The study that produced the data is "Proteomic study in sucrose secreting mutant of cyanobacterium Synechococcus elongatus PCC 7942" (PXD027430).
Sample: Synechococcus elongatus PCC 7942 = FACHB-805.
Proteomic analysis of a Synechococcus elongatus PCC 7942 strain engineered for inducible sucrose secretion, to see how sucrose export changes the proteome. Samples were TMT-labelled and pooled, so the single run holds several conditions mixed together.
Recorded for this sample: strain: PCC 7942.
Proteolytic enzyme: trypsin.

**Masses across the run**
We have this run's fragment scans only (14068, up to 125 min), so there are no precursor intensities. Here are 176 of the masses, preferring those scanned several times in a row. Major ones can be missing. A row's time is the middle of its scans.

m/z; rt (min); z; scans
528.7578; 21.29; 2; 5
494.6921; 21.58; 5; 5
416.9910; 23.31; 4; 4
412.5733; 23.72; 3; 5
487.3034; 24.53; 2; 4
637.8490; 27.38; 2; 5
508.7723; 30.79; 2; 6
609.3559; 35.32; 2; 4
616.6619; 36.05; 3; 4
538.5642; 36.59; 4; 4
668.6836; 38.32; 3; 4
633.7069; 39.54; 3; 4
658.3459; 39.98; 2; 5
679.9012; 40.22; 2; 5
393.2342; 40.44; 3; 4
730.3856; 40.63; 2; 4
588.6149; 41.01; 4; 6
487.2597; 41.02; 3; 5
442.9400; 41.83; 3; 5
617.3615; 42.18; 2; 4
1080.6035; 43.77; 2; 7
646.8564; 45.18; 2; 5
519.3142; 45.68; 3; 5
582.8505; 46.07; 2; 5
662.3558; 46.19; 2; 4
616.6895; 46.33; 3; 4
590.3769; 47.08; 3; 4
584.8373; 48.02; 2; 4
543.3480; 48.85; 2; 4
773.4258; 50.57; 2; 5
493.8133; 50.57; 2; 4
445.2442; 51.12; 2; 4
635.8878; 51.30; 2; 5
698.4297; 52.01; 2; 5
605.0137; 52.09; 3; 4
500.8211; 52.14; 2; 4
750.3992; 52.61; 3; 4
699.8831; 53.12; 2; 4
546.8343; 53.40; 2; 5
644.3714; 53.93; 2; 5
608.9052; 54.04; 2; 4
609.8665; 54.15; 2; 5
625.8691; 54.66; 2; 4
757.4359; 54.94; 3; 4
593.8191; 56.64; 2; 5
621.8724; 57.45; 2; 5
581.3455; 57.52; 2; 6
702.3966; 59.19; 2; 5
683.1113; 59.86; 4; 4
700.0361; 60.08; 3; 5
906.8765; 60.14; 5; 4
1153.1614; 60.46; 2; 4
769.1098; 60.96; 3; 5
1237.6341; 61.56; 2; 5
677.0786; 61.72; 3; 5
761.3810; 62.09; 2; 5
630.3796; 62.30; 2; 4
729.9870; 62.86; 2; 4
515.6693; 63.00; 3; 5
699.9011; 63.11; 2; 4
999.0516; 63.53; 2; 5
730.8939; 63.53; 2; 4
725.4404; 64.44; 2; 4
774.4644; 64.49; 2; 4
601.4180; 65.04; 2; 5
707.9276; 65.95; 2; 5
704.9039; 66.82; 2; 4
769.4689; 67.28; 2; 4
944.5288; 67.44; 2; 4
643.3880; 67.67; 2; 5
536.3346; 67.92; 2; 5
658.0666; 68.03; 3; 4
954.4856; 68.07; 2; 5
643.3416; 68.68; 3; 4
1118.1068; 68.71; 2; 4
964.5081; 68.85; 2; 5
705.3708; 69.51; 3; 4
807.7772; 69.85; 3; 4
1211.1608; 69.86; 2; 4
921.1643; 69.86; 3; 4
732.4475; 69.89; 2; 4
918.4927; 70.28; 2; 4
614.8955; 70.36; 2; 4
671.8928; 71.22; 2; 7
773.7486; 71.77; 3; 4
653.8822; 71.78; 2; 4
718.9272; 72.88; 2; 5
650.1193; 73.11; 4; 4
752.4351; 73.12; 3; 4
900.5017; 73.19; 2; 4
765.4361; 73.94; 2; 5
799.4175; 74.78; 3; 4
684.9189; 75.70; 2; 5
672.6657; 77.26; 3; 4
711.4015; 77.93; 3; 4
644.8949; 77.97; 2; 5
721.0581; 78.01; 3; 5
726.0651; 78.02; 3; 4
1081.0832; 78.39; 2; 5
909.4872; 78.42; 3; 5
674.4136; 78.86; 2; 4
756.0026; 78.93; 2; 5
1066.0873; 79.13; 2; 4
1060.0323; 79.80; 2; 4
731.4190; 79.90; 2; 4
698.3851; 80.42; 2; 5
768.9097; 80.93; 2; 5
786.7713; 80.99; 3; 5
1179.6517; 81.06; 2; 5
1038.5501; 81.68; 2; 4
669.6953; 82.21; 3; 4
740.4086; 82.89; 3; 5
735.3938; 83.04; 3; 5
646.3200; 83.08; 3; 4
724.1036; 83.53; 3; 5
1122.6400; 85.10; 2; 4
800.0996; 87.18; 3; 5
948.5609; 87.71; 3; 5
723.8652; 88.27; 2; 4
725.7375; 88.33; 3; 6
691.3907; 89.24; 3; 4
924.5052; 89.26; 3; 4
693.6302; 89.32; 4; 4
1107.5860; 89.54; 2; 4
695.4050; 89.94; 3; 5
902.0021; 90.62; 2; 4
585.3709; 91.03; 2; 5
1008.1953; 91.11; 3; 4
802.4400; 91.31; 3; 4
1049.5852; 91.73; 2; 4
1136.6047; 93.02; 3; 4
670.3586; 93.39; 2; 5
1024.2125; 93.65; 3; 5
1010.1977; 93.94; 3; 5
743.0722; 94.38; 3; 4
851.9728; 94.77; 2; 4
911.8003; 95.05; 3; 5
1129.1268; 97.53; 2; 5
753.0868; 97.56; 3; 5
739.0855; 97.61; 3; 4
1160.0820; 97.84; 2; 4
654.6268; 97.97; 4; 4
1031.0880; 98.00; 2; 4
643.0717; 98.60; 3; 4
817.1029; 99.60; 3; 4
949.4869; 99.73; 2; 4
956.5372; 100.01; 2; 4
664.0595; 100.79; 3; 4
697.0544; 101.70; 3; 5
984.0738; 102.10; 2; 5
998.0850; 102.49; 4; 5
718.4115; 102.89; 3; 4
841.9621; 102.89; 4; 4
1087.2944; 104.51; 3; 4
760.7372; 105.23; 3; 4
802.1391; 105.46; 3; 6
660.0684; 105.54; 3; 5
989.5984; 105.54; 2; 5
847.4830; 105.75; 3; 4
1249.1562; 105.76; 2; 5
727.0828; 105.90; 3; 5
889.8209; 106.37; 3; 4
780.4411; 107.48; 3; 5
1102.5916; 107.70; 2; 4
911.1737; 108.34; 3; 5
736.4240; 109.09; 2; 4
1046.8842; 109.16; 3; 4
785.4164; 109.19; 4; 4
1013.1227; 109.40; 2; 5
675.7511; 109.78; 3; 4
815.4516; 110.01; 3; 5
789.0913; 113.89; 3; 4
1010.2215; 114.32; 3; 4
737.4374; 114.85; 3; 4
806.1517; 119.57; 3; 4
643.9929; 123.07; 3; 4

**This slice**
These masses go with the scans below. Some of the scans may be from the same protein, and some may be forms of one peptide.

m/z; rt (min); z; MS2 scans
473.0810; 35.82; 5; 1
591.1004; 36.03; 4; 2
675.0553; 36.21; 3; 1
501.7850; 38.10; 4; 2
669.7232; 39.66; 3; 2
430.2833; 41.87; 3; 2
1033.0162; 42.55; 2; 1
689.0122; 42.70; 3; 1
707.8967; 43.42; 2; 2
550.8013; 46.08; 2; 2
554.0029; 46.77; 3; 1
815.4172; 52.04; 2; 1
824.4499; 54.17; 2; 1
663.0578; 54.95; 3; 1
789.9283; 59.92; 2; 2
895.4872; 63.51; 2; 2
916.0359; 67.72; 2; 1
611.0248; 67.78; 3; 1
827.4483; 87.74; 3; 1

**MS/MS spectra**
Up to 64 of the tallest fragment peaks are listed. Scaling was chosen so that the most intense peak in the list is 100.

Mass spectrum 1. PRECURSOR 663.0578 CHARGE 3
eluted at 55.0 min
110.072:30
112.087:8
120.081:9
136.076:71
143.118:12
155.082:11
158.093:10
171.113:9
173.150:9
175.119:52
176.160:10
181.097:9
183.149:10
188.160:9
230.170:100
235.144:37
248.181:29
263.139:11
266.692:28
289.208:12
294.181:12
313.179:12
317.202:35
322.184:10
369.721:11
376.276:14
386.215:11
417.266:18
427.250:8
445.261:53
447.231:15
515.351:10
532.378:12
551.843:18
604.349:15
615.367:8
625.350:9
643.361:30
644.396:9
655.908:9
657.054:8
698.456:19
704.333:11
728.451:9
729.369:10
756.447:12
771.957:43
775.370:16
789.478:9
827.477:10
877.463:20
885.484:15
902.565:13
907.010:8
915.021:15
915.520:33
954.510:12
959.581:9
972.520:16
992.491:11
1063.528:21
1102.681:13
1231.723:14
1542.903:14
Sequences that fit:
1. [+229.1629]-SQPTIESILQEK[+229.1629]R (99%)
What each peak is: {"175.119": "y1", "532.378": "y2", "266.692": "y2++", "789.478": "y4", "902.565": "y5", "1102.681": "y7", "551.843": "y7++", "1231.723": "y8", "1542.903": "y11", "771.957": "y11++", "317.202": "b1", "445.261": "b2", "643.361": "b4", "756.447": "b5", "885.484": "b6", "972.520": "b7", "158.093": "y1-NH3", "515.351": "y2-NH3", "644.396": "y3-NH3", "827.477": "y12-NH3++", "427.250": "b2-H2O", "625.350": "b4-H2O", "954.510": "b7-H2O", "289.208": "a1", "417.266": "a2", "615.367": "a4", "728.451": "a5", "657.054": "p-H2O+++", "112.087": "R-NH3 immonium", "230.170": "tag ion"}

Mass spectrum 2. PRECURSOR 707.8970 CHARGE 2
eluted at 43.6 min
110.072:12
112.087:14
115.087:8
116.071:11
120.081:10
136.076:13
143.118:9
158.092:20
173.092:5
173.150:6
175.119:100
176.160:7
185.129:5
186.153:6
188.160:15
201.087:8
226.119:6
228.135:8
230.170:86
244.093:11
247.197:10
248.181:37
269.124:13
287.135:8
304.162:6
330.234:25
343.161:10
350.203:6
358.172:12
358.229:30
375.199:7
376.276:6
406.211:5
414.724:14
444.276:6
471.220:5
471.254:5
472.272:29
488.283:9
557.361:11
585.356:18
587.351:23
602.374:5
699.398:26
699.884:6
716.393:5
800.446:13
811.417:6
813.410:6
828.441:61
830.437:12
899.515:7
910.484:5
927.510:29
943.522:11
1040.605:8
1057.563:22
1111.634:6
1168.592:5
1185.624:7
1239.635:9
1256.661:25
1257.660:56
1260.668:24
Sequences that fit:
1. [+229.1629]-QNLNEVLAER (99%)
What each peak is: {"175.119": "y1", "304.162": "y2", "375.199": "y3", "488.283": "y4", "587.351": "y5", "716.393": "y6", "830.437": "y7", "943.522": "y8", "1057.563": "y9", "358.229": "b1", "472.272": "b2", "585.356": "b3", "699.398": "b4", "828.441": "b5", "927.510": "b6", "1111.634": "b8", "158.092": "y1-NH3", "287.135": "y2-NH3", "358.172": "y3-NH3", "471.254": "y4-NH3", "813.410": "y7-NH3", "811.417": "b5-NH3", "910.484": "b6-NH3", "330.234": "a1", "444.276": "a2", "557.361": "a3", "800.446": "a5", "899.515": "a6", "173.092": "int AE-CO", "185.129": "int LA", "201.087": "int AE", "228.135": "int NL", "244.093": "int NE", "343.161": "int NEV", "471.220": "int NLNE", "112.087": "R-NH3 immonium", "230.170": "tag ion"}

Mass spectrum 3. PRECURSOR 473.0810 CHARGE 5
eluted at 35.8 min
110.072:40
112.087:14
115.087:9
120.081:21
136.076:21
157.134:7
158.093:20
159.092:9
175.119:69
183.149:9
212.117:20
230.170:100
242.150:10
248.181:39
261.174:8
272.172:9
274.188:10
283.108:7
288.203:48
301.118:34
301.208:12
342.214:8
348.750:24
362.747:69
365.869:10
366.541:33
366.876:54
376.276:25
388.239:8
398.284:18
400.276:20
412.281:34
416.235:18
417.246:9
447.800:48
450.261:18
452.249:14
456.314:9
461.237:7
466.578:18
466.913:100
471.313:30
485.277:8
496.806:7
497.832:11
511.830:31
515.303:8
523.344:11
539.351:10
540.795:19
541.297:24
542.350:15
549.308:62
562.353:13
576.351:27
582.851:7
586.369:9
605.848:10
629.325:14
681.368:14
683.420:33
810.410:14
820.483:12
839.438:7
Sequences that fit:
1. [+229.1629]-K[+229.1629]HVAQEIGAIARPDEIR (99%)
What each peak is: {"175.119": "y1", "288.203": "y2", "417.246": "y3", "629.325": "y5", "485.277": "y8++", "549.308": "y10++", "366.541": "y10+++", "605.848": "y11++", "362.747": "b2++", "412.281": "b3++", "447.800": "b4++", "511.830": "b5++", "576.351": "b6++", "158.093": "y1-NH3", "839.438": "y7-NH3", "540.795": "y10-NH3++", "242.150": "int IGA", "110.072": "H immonium", "112.087": "R-NH3 immonium", "230.170": "tag ion", "541.297": "y10-NH3++ isotope"}

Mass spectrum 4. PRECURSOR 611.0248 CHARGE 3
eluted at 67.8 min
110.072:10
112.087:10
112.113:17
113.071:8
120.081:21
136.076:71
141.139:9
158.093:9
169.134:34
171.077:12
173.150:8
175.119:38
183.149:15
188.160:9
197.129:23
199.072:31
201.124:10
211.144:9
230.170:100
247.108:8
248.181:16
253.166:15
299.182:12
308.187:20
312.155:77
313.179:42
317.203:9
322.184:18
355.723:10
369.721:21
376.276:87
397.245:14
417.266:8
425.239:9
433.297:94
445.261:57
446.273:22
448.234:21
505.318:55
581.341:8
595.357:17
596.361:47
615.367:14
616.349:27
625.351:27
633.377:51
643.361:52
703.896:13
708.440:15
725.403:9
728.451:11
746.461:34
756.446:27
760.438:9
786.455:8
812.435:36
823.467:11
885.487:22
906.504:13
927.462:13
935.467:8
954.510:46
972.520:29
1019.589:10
Compared with scan 1, this peptide measures about 156.10 Da lighter. Shared peaks include scan 1's b1, b2, b4, b5, b6 and b7. Moved by the same mass: scan 1's y2 to 376.276 (y1 here), y4 to 633.377 (y3 here), y5 to 746.461 (y4 here).
Sequences that fit:
1. [+229.1629]-SQPTIESILQEK[+229.1629] (99%)
What each peak is: {"376.276": "y1", "505.318": "y2", "253.166": "y2++", "633.377": "y3", "746.461": "y4", "317.203": "b1", "445.261": "b2", "643.361": "b4", "756.446": "b5", "885.487": "b6", "972.520": "b7", "615.367": "y3-H2O", "616.349": "y3-NH3", "308.187": "y3-H2O++", "728.451": "y4-H2O", "625.351": "b4-H2O", "954.510": "b7-H2O", "417.266": "a2", "230.170": "tag ion"}

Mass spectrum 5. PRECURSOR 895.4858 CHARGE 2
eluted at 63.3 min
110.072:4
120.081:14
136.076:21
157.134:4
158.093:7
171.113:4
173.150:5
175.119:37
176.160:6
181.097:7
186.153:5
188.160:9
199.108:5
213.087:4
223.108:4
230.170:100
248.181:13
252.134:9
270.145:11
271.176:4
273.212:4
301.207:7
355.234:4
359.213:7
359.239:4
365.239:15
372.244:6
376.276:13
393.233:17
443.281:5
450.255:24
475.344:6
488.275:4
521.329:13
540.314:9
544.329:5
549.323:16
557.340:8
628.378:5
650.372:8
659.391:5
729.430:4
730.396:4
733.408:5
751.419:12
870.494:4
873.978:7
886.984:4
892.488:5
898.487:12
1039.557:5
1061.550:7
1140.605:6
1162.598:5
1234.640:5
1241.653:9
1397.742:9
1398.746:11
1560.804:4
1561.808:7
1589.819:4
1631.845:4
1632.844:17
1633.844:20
Sequences that fit:
1. [+229.1629]-YGVTTFYTAPTAIR (99%)
What each peak is: {"175.119": "y1", "359.239": "y3", "557.340": "y5", "628.378": "y6", "729.430": "y7", "892.488": "y8", "1039.557": "y9", "1140.605": "y10", "1241.653": "y11", "1397.742": "y13", "393.233": "b1", "450.255": "b2", "549.323": "b3", "650.372": "b4", "751.419": "b5", "898.487": "b6", "1061.550": "b7", "1162.598": "b8", "158.093": "y1-NH3", "271.176": "y2-NH3", "540.314": "y5-NH3", "733.408": "b5-H2O", "365.239": "a1", "521.329": "a3", "870.494": "a6", "171.113": "int PT-CO", "181.097": "int PT-H2O", "199.108": "int PT", "252.134": "int TAP-H2O", "270.145": "int TAP", "120.081": "F immonium", "136.076": "Y immonium", "230.170": "tag ion", "1398.746": "y13 isotope"}

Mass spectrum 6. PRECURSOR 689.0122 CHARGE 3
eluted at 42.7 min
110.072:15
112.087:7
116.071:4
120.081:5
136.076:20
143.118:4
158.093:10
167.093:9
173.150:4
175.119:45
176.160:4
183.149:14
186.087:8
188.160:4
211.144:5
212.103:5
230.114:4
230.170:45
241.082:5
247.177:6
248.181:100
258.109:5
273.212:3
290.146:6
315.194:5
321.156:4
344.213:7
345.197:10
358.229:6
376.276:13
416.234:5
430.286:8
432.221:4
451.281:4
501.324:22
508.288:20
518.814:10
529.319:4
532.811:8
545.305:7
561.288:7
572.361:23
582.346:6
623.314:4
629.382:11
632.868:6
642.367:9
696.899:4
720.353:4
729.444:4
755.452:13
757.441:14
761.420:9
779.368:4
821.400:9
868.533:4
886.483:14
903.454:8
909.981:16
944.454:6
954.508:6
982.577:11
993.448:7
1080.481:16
Sequences that fit:
1. [+229.1629]-SLAAGQEVSGDTSTLEDR (99%)
What each peak is: {"175.119": "y1", "290.146": "y2", "720.353": "y6", "821.400": "y7", "993.448": "y9", "1080.481": "y10", "430.286": "b2", "501.324": "b3", "572.361": "b4", "629.382": "b5", "757.441": "b6", "886.483": "b7", "158.093": "y1-NH3", "729.444": "a6", "112.087": "R-NH3 immonium", "230.170": "tag ion"}

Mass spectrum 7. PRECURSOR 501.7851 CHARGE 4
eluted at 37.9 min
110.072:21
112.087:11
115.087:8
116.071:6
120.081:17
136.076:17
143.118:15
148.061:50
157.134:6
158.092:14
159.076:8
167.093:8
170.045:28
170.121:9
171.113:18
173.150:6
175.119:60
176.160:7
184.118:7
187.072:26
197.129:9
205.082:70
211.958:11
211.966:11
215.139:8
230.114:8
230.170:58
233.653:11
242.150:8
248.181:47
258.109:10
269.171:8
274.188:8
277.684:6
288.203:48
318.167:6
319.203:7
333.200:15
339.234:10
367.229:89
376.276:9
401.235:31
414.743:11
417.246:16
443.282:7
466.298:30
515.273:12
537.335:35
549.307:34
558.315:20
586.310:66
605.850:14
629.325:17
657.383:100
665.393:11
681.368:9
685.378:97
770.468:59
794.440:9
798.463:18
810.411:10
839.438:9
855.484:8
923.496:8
Relative to scan 3, this peptide measures about 357.26 Da lighter. Shared peaks include scan 3's y1, y2, y3, y5, y10++ and y11++. Moved by the same mass, divided by the ion's charge: scan 3's b2++ to 184.118 (b1++ here), b3++ to 233.653 (b2++ here), b4++ to 269.171 (b3++ here), b5++ to 333.200 (b4++ here).
Sequences that fit:
1. [+229.1629]-HVAQEIGAIARPDEIR (99%)
What each peak is: {"175.119": "y1", "288.203": "y2", "417.246": "y3", "629.325": "y5", "549.307": "y10++", "605.850": "y11++", "367.229": "b1", "184.118": "b1++", "466.298": "b2", "233.653": "b2++", "537.335": "b3", "269.171": "b3++", "665.393": "b4", "333.200": "b4++", "794.440": "b5", "158.092": "y1-NH3", "839.438": "y7-NH3", "339.234": "a1", "242.150": "int IGA", "110.072": "H immonium", "112.087": "R-NH3 immonium", "230.170": "tag ion"}

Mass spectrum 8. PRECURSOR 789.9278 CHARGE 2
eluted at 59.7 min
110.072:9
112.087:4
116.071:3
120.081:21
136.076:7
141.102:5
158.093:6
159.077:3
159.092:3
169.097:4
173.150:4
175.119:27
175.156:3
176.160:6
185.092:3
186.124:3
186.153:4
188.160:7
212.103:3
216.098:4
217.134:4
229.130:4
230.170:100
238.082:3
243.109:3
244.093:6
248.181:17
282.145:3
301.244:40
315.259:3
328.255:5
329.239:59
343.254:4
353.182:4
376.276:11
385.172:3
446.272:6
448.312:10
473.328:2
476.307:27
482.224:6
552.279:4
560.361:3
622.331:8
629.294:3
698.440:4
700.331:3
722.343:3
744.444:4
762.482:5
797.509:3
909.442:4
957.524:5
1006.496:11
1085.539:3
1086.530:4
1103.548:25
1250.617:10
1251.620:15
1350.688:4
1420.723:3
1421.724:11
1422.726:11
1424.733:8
Sequences that fit:
1. [+229.1629]-VFPPSAEFASAAR (99%)
What each peak is: {"175.119": "y1", "622.331": "y6", "909.442": "y9", "1006.496": "y10", "1103.548": "y11", "552.279": "y11++", "1250.617": "y12", "329.239": "b1", "476.307": "b2", "957.524": "b7", "158.093": "y1-NH3", "229.130": "y2-NH3", "1085.539": "y11-H2O", "1086.530": "y11-NH3", "301.244": "a1", "448.312": "a2", "159.077": "int SA", "185.092": "int PS", "282.145": "int PPS", "353.182": "int PPSA", "385.172": "int PSAE", "482.224": "int PPSAE", "629.294": "int PPSAEF", "112.087": "R-NH3 immonium", "120.081": "F immonium", "230.170": "tag ion"}

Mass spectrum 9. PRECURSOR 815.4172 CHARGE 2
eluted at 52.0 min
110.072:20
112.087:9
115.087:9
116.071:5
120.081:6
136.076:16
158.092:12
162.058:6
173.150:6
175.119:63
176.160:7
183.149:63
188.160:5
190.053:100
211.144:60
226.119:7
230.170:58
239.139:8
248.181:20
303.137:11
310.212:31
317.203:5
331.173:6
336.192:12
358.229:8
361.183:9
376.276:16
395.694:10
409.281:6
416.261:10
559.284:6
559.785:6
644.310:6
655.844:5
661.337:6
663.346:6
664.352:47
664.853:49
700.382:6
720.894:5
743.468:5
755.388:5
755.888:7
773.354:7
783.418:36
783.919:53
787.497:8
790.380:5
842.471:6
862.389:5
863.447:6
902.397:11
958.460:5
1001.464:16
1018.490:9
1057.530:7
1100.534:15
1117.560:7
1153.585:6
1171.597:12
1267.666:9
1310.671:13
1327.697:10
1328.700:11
Sequences that fit:
1. [+42.0106]-M[+15.9949]IPIVVEESGRGER (99%)
What each peak is: {"175.119": "y1", "361.183": "y3", "661.337": "y6", "790.380": "y7", "395.694": "y7++", "1018.490": "y9", "1117.560": "y10", "559.284": "y10++", "1327.697": "y12", "664.352": "y12++", "720.894": "y13++", "190.053": "b1", "303.137": "b2", "158.092": "y1-NH3", "644.310": "y6-NH3", "773.354": "y7-NH3", "902.397": "y8-NH3", "1001.464": "y9-NH3", "1100.534": "y10-NH3", "1310.671": "y12-NH3", "655.844": "y12-NH3++", "239.139": "b2-CH4SO", "336.192": "b3-CH4SO", "162.058": "a1", "783.418": "p-CH4SO++", "310.212": "int PIV", "409.281": "int PIVV", "112.087": "R-NH3 immonium", "559.785": "y10++ isotope", "664.853": "y12++ isotope", "783.919": "p-CH4SO++ isotope", "1328.700": "y12 isotope"}

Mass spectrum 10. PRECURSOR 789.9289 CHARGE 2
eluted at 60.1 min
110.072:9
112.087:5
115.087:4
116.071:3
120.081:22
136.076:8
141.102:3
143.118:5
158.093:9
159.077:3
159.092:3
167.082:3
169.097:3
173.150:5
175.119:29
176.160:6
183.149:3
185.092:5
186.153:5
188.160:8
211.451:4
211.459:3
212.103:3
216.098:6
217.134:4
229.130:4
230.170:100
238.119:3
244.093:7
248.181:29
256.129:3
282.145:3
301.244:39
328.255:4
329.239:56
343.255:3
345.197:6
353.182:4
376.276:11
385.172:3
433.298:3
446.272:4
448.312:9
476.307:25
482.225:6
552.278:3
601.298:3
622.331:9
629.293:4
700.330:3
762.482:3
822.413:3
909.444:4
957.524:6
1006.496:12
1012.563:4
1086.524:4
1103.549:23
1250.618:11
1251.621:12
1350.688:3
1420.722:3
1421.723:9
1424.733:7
The same precursor as scan 8 and at about the same time. Recurring here: scan 8's b7, y1, y6, y9, y10, y11, y11++ and y12.
Sequences that fit:
1. [+229.1629]-VFPPSAEFASAAR (99%)
What each peak is: {"175.119": "y1", "622.331": "y6", "822.413": "y8", "909.444": "y9", "1006.496": "y10", "1103.549": "y11", "552.278": "y11++", "1250.618": "y12", "329.239": "b1", "476.307": "b2", "957.524": "b7", "158.093": "y1-NH3", "229.130": "y2-NH3", "1086.524": "y11-NH3", "301.244": "a1", "448.312": "a2", "159.077": "int SA", "167.082": "int PS-H2O", "185.092": "int PS", "238.119": "int PSA-H2O", "256.129": "int PSA", "282.145": "int PPS", "353.182": "int PPSA", "385.172": "int PSAE", "482.225": "int PPSAE", "629.293": "int PPSAEF", "112.087": "R-NH3 immonium", "120.081": "F immonium", "230.170": "tag ion", "1251.621": "y12 isotope"}

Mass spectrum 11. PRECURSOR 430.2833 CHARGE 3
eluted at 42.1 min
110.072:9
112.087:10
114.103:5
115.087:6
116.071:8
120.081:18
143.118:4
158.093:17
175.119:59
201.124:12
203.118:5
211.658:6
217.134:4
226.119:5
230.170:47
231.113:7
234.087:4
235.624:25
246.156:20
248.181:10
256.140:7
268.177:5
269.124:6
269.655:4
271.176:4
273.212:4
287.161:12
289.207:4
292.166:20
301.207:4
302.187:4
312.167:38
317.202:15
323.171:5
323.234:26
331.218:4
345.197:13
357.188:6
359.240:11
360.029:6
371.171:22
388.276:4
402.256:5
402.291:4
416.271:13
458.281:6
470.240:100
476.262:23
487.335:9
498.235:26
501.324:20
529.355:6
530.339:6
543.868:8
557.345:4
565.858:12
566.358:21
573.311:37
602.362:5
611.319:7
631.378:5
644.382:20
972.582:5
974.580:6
Sequences that fit:
1. [+229.1629]-SVLDK[+229.1629]LR (99%)
What each peak is: {"175.119": "y1", "323.234": "y3++", "317.202": "b1", "416.271": "b2", "529.355": "b3", "644.382": "b4", "501.324": "b5++", "158.093": "y1-NH3", "271.176": "y2-NH3", "289.207": "a1", "388.276": "a2", "112.087": "R-NH3 immonium", "230.170": "tag ion"}

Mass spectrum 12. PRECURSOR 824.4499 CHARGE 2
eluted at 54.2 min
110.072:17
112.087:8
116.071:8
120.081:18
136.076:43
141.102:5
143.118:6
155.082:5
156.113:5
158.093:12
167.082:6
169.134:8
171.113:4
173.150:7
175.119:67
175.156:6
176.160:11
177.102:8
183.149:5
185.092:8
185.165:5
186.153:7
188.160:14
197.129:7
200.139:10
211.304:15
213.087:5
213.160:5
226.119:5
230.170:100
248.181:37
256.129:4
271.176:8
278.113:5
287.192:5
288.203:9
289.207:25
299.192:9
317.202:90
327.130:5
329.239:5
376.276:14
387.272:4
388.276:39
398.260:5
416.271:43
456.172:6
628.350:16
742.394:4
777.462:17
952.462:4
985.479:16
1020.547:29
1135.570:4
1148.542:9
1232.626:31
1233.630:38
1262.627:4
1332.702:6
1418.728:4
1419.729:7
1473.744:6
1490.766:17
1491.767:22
Sequences that fit:
1. [+229.1629]-SVPDNEGGYLVIR (99%)
What each peak is: {"175.119": "y1", "288.203": "y2", "387.272": "y3", "777.462": "y7", "1020.547": "y9", "1135.570": "y10", "1232.626": "y11", "317.202": "b1", "416.271": "b2", "628.350": "b4", "742.394": "b5", "985.479": "b8", "1148.542": "b9", "158.093": "y1-NH3", "271.176": "y2-NH3", "398.260": "b2-H2O", "289.207": "a1", "388.276": "a2", "169.134": "int VP-CO", "185.092": "int PD-CO", "185.165": "int LV-CO", "197.129": "int VP", "213.087": "int PD", "213.160": "int LV", "278.113": "int GGY", "327.130": "int PDN", "456.172": "int PDNE", "112.087": "R-NH3 immonium", "136.076": "Y immonium", "230.170": "tag ion", "1233.630": "y11 isotope"}

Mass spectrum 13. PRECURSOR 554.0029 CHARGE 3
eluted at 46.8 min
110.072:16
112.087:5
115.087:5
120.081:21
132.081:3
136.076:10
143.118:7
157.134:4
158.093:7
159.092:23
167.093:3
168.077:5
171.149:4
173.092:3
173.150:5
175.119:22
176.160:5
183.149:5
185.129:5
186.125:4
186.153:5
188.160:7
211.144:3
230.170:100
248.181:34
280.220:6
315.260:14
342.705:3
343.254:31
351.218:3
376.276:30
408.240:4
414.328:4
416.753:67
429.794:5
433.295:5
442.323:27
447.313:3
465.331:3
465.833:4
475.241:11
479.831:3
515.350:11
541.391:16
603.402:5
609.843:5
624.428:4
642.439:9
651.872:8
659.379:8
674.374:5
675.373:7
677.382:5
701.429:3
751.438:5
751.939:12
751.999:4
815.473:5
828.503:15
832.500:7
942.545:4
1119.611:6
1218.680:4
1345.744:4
Sequences that fit:
1. [+229.1629]-LVVTADGGWRK[+229.1629] (99%)
What each peak is: {"376.276": "y1", "832.500": "y5", "416.753": "y5++", "1119.611": "y8", "1218.680": "y9", "609.843": "y9++", "659.379": "y10++", "343.254": "b1", "442.323": "b2", "541.391": "b3", "642.439": "b4", "828.503": "b6", "942.545": "b8", "515.350": "y2-NH3", "701.429": "y3-NH3", "351.218": "y3-NH3++", "815.473": "y5-NH3", "408.240": "y5-NH3++", "624.428": "b4-H2O", "315.260": "a1", "414.328": "a2", "173.092": "int TA", "112.087": "R-NH3 immonium", "159.092": "W immonium", "230.170": "tag ion"}

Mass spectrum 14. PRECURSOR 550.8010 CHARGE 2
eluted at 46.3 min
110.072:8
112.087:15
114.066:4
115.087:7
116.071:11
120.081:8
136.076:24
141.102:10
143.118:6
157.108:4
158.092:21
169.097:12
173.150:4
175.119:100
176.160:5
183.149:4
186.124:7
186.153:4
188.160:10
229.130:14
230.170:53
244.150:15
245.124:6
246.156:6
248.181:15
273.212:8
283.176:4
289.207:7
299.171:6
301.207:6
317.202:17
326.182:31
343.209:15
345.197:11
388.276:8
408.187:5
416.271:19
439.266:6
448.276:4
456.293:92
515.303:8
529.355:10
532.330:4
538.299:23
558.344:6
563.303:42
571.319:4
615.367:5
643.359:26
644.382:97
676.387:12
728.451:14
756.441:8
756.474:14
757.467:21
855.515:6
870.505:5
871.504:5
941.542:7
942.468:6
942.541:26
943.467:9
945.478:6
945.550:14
Sequences that fit:
1. [+229.1629]-AFDIYSR (99%)
What each peak is: {"175.119": "y1", "538.299": "y4", "301.207": "b1", "448.276": "b2", "563.303": "b3", "676.387": "b4", "157.108": "y1-H2O", "158.092": "y1-NH3", "245.124": "y2-NH3", "408.187": "y3-NH3", "273.212": "a1", "112.087": "R-NH3 immonium", "120.081": "F immonium", "136.076": "Y immonium", "230.170": "tag ion"}
Further peaks fit a co-eluting peptide: [+229.1629]-SVLDLPAR, charge 2, m/z 550.34; its peaks: y2 246.156, y3 343.209, b2 416.271, y4 456.293, b3 529.355, y5 571.319, b4 644.382, b5 757.467

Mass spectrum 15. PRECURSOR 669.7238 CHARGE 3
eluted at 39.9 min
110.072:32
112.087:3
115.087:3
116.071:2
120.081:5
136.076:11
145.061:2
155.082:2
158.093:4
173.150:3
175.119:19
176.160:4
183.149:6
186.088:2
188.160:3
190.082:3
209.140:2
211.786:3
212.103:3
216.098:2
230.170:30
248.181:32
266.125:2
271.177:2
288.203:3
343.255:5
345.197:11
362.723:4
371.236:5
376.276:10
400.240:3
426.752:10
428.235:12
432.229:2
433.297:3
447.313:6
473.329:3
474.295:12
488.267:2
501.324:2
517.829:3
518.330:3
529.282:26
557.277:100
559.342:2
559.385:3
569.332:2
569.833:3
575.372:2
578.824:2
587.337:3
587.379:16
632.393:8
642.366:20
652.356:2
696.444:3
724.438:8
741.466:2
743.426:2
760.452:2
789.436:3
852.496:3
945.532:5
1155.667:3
Sequences that fit:
1. [+229.1629]-IMIHQPLGGAQGQAK[+229.1629] (99%)
What each peak is: {"376.276": "y1", "447.313": "y2", "575.372": "y3", "632.393": "y4", "760.452": "y5", "945.532": "y8", "1155.667": "y10", "642.366": "y11++", "343.255": "b1", "474.295": "b2", "587.379": "b3", "724.438": "b4", "362.723": "b4++", "852.496": "b5", "426.752": "b5++", "743.426": "y5-NH3", "559.385": "a3", "696.444": "a4", "186.088": "int GGA", "110.072": "H immonium", "230.170": "tag ion"}

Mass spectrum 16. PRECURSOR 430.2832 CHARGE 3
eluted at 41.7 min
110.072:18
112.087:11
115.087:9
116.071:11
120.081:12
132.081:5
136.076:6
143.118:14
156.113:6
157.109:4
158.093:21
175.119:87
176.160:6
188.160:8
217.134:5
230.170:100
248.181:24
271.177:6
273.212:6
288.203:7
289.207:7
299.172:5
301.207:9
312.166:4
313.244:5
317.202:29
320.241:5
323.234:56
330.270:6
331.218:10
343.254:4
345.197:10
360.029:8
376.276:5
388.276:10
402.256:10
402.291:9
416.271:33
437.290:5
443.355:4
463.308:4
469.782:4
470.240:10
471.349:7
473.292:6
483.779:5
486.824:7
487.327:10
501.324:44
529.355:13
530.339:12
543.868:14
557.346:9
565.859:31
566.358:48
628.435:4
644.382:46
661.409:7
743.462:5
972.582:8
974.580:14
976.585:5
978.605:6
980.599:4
Same precursor as scan 11 and at about the same time. Recurring here: scan 11's b1, b2, b3, b4, b5++, y1 and y3++.
Sequences that fit:
1. [+229.1629]-SVLDK[+229.1629]LR (99%)
What each peak is: {"175.119": "y1", "288.203": "y2", "323.234": "y3++", "437.290": "y5++", "486.824": "y6++", "317.202": "b1", "416.271": "b2", "529.355": "b3", "644.382": "b4", "501.324": "b5++", "157.109": "y1-H2O", "158.093": "y1-NH3", "271.177": "y2-NH3", "628.435": "y3-NH3", "743.462": "y4-NH3", "289.207": "a1", "388.276": "a2", "443.355": "int K[+229.1629]L-CO", "471.349": "int K[+229.1629]L", "473.292": "int DK[+229.1629]", "112.087": "R-NH3 immonium", "230.170": "tag ion"}

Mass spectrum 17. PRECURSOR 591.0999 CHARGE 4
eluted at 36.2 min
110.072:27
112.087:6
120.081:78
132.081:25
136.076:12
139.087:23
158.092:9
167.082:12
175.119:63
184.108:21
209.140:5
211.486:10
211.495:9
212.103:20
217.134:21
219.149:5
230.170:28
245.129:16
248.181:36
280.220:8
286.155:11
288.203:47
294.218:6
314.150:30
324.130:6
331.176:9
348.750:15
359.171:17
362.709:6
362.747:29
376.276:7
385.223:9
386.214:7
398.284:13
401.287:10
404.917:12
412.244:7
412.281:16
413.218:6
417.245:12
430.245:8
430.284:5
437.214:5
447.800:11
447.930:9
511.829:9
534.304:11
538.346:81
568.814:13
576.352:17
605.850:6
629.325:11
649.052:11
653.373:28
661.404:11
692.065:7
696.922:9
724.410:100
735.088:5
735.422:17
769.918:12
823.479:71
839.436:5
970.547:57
Same neutral mass as scan 3, at another charge and at about the same time. Shared peaks include that scan's b4++, b5++, b6++, y1, y2, y3, y5 and y11++.
Sequences that fit:
1. [+229.1629]-K[+229.1629]HVAQEIGAIARPDEIR (99%)
What each peak is: {"175.119": "y1", "288.203": "y2", "417.245": "y3", "629.325": "y5", "605.850": "y11++", "769.918": "y14++", "294.218": "b1++", "362.747": "b2++", "412.281": "b3++", "447.800": "b4++", "511.829": "b5++", "576.352": "b6++", "661.404": "b8++", "696.922": "b9++", "649.052": "b14+++", "692.065": "b15+++", "158.092": "y1-NH3", "839.436": "y7-NH3", "110.072": "H immonium", "112.087": "R-NH3 immonium", "230.170": "tag ion"}

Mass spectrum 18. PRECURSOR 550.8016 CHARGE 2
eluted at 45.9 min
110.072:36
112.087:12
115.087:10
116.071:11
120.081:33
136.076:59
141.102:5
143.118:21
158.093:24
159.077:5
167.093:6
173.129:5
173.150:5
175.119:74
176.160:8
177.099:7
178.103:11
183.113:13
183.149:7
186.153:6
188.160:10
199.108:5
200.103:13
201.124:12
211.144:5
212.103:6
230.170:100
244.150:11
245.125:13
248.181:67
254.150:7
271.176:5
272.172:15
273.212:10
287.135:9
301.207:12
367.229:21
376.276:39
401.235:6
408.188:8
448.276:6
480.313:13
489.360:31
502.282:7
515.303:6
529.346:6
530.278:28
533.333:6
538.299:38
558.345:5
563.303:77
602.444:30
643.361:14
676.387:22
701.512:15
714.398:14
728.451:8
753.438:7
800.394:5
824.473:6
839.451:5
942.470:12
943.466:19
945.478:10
Same precursor as scan 14 and at about the same time. Recurring here: scan 14's b1, b2, b3, b4, y1 and y4.
Sequences that fit:
1. [+229.1629]-AFDIYSR (99%)
What each peak is: {"175.119": "y1", "538.299": "y4", "800.394": "y6", "301.207": "b1", "448.276": "b2", "563.303": "b3", "676.387": "b4", "839.451": "b5", "158.093": "y1-NH3", "245.125": "y2-NH3", "408.188": "y3-NH3", "273.212": "a1", "112.087": "R-NH3 immonium", "120.081": "F immonium", "136.076": "Y immonium", "230.170": "tag ion"}

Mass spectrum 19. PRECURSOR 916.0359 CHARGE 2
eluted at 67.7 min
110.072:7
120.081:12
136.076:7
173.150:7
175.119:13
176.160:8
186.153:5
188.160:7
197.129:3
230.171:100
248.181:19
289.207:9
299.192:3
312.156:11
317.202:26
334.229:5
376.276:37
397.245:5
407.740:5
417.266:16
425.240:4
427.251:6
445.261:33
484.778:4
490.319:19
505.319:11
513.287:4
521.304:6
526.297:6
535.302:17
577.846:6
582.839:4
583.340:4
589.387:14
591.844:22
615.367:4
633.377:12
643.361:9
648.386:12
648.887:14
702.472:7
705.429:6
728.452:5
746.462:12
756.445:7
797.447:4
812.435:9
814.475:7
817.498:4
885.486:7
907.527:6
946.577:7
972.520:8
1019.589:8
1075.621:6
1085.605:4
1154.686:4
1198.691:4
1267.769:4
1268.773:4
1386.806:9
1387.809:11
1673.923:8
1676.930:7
Same neutral mass as scan 4, at another charge and at about the same time. The peaks in common include scan 4's b4, b5, b6, b7, y1, y2, y3 and y4.
Sequences that fit:
1. [+229.1629]-SQPTIESILQEK[+229.1629] (99%)
What each peak is: {"376.276": "y1", "505.319": "y2", "633.377": "y3", "746.462": "y4", "946.577": "y6", "1075.621": "y7", "1386.806": "y10", "317.202": "b1", "445.261": "b2", "643.361": "b4", "756.445": "b5", "885.486": "b6", "972.520": "b7", "1085.605": "b8", "1198.691": "b9", "615.367": "y3-H2O", "728.452": "y4-H2O", "427.251": "b2-H2O", "289.207": "a1", "417.266": "a2", "907.527": "p-NH3++", "230.171": "tag ion", "1387.809": "y10 isotope"}

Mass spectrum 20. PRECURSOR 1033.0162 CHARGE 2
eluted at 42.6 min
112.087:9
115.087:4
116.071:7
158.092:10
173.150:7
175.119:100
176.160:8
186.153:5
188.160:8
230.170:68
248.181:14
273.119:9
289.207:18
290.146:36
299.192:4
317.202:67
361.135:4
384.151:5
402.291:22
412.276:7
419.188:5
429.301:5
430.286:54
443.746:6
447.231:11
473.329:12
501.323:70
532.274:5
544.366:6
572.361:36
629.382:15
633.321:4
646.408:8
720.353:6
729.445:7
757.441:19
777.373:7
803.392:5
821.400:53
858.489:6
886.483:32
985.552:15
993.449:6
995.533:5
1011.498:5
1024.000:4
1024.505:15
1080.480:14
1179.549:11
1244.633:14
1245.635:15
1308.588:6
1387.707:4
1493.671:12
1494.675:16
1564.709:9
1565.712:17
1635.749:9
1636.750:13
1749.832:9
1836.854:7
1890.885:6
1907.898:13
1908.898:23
The same neutral mass as scan 6, at another charge and at about the same time. The peaks in common include that scan's b6, b7, y1, y2, y6, y7, y9 and y10.
Sequences that fit:
1. [+229.1629]-SLAAGQEVSGDTSTLEDR (99%)
What each peak is: {"175.119": "y1", "290.146": "y2", "419.188": "y3", "532.274": "y4", "633.321": "y5", "720.353": "y6", "821.400": "y7", "993.449": "y9", "1080.480": "y10", "1179.549": "y11", "1308.588": "y12", "1493.671": "y14", "1564.709": "y15", "1635.749": "y16", "317.202": "b1", "430.286": "b2", "501.323": "b3", "572.361": "b4", "629.382": "b5", "757.441": "b6", "886.483": "b7", "985.552": "b8", "1244.633": "b11", "158.092": "y1-NH3", "273.119": "y2-NH3", "803.392": "y7-H2O", "412.276": "b2-H2O", "289.207": "a1", "402.291": "a2", "473.329": "a3", "544.366": "a4", "729.445": "a6", "858.489": "a7", "1024.505": "p-NH3++", "361.135": "int SGDT", "112.087": "R-NH3 immonium", "230.170": "tag ion", "1245.635": "b11 isotope", "1494.675": "y14 isotope", "1636.750": "y16 isotope"}

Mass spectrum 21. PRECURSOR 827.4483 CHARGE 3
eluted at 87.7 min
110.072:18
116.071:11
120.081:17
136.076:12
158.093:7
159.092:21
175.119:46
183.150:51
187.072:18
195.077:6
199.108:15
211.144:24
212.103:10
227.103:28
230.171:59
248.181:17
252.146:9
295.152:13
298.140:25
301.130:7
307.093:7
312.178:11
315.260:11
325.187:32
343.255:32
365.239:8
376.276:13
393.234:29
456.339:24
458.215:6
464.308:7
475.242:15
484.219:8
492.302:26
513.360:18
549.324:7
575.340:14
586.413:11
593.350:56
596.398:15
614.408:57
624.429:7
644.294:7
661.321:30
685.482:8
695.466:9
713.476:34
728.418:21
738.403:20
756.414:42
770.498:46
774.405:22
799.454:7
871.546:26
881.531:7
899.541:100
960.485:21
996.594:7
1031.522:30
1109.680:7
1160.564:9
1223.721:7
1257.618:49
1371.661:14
Sequences that fit:
1. [+229.1629]-LLGTVGEPINPEAWIWYHR (99%)
What each peak is: {"175.119": "y1", "312.178": "y2", "475.242": "y3", "661.321": "y4", "774.405": "y5", "960.485": "y6", "1031.522": "y7", "1160.564": "y8", "1257.618": "y9", "1371.661": "y10", "343.255": "b1", "456.339": "b2", "513.360": "b3", "614.408": "b4", "713.476": "b5", "770.498": "b6", "899.541": "b7", "996.594": "b8", "1109.680": "b9", "1223.721": "b10", "158.093": "y1-NH3", "295.152": "y2-NH3", "458.215": "y3-NH3", "644.294": "y4-NH3", "596.398": "b4-H2O", "695.466": "b5-H2O", "881.531": "b7-H2O", "315.260": "a1", "586.413": "a4", "685.482": "a5", "871.546": "a7", "183.150": "int PI-CO", "187.072": "int GE", "199.108": "int EP-CO", "211.144": "int PI", "212.103": "int NP", "227.103": "int EP", "298.140": "int PEA", "301.130": "int YH", "325.187": "int PIN", "484.219": "int PEAW", "110.072": "H immonium", "136.076": "Y immonium", "159.092": "W immonium", "230.171": "tag ion"}

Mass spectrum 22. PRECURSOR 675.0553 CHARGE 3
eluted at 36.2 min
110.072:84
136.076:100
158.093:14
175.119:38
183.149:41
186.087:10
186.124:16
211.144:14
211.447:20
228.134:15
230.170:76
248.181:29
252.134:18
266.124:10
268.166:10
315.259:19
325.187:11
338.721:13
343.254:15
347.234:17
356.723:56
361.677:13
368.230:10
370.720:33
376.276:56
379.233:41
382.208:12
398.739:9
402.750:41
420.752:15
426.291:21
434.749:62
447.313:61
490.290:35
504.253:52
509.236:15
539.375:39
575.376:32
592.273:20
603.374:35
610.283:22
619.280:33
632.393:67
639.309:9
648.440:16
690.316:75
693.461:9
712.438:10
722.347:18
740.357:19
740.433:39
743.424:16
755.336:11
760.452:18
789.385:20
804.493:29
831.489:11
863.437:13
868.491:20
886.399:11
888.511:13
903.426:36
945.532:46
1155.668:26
Against scan 15, this peptide measures about 15.99 Da heavier. The peaks in common include scan 15's b1, y1, y2, y3, y4, y5, y8 and y10. Shifted by that mass, divided by the ion's charge: scan 15's b2 to 490.290, b3 to 603.374, b4 to 740.433, b4++ to 370.720, b5 to 868.491.
Sequences that fit:
1. [+229.1629]-IM[+15.9949]IHQPLGGAQGQAK[+229.1629] (99%)
What each peak is: {"376.276": "y1", "447.313": "y2", "575.376": "y3", "632.393": "y4", "760.452": "y5", "831.489": "y6", "888.511": "y7", "945.532": "y8", "1155.668": "y10", "343.254": "b1", "490.290": "b2", "603.374": "b3", "740.433": "b4", "370.720": "b4++", "868.491": "b5", "434.749": "b5++", "743.424": "y5-NH3", "426.291": "b2-CH4SO", "539.375": "b3-CH4SO", "804.493": "b5-CH4SO", "315.259": "a1", "712.438": "a4", "186.087": "int GGA", "228.134": "int LGG", "268.166": "int PLG", "325.187": "int PLGG", "110.072": "H immonium", "230.170": "tag ion"}

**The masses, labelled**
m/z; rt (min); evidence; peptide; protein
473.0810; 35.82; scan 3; [+229.1629]-K[+229.1629]HVAQEIGAIARPDEIR; acsA
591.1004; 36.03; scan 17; [+229.1629]-K[+229.1629]HVAQEIGAIARPDEIR; acsA
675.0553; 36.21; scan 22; [+229.1629]-IM[+15.9949]IHQPLGGAQGQAK[+229.1629]; clpP1
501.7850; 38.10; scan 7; [+229.1629]-HVAQEIGAIARPDEIR; acsA
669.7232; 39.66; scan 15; [+229.1629]-IMIHQPLGGAQGQAK[+229.1629]; clpP1
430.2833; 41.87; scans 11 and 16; [+229.1629]-SVLDK[+229.1629]LR; acsA
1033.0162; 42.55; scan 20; [+229.1629]-SLAAGQEVSGDTSTLEDR; acsA
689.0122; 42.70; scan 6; [+229.1629]-SLAAGQEVSGDTSTLEDR; acsA
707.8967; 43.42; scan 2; [+229.1629]-QNLNEVLAER; clpP1
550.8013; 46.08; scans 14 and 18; [+229.1629]-AFDIYSR; clpP1 (or a close relative)
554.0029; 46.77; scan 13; [+229.1629]-LVVTADGGWRK[+229.1629]; acsA
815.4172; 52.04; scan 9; [+42.0106]-M[+15.9949]IPIVVEESGRGER; clpP1
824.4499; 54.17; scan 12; [+229.1629]-SVPDNEGGYLVIR; acsA
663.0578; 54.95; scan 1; [+229.1629]-SQPTIESILQEK[+229.1629]R; acsA
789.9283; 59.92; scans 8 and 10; [+229.1629]-VFPPSAEFASAAR; acsA
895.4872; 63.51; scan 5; [+229.1629]-YGVTTFYTAPTAIR; acsA
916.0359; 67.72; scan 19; [+229.1629]-SQPTIESILQEK[+229.1629]; acsA
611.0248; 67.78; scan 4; [+229.1629]-SQPTIESILQEK[+229.1629]; acsA
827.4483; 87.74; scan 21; [+229.1629]-LLGTVGEPINPEAWIWYHR; acsA

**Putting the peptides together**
- Scans 1, 3, 4, 5, 6, 7, 8, 10, 11, 12, 13, 16, 17, 19, 20 and 21: 11 peptides of Acetyl-coenzyme A synthetase (acsA, Q31NI7). These scans cover residues 2-27, 189-199, 356-369, 389-407, 462-474, 593-609 and 629-653 of its 656 residues.
- Scans 2, 9, 14, 15, 18 and 22: 4 peptides of ATP-dependent Clp protease proteolytic subunit 1 (clpP1, P54415). These scans cover residues 1-21, 118-132 and 146-155 of its 197 residues. 1 of the peptides could also come from a close relative.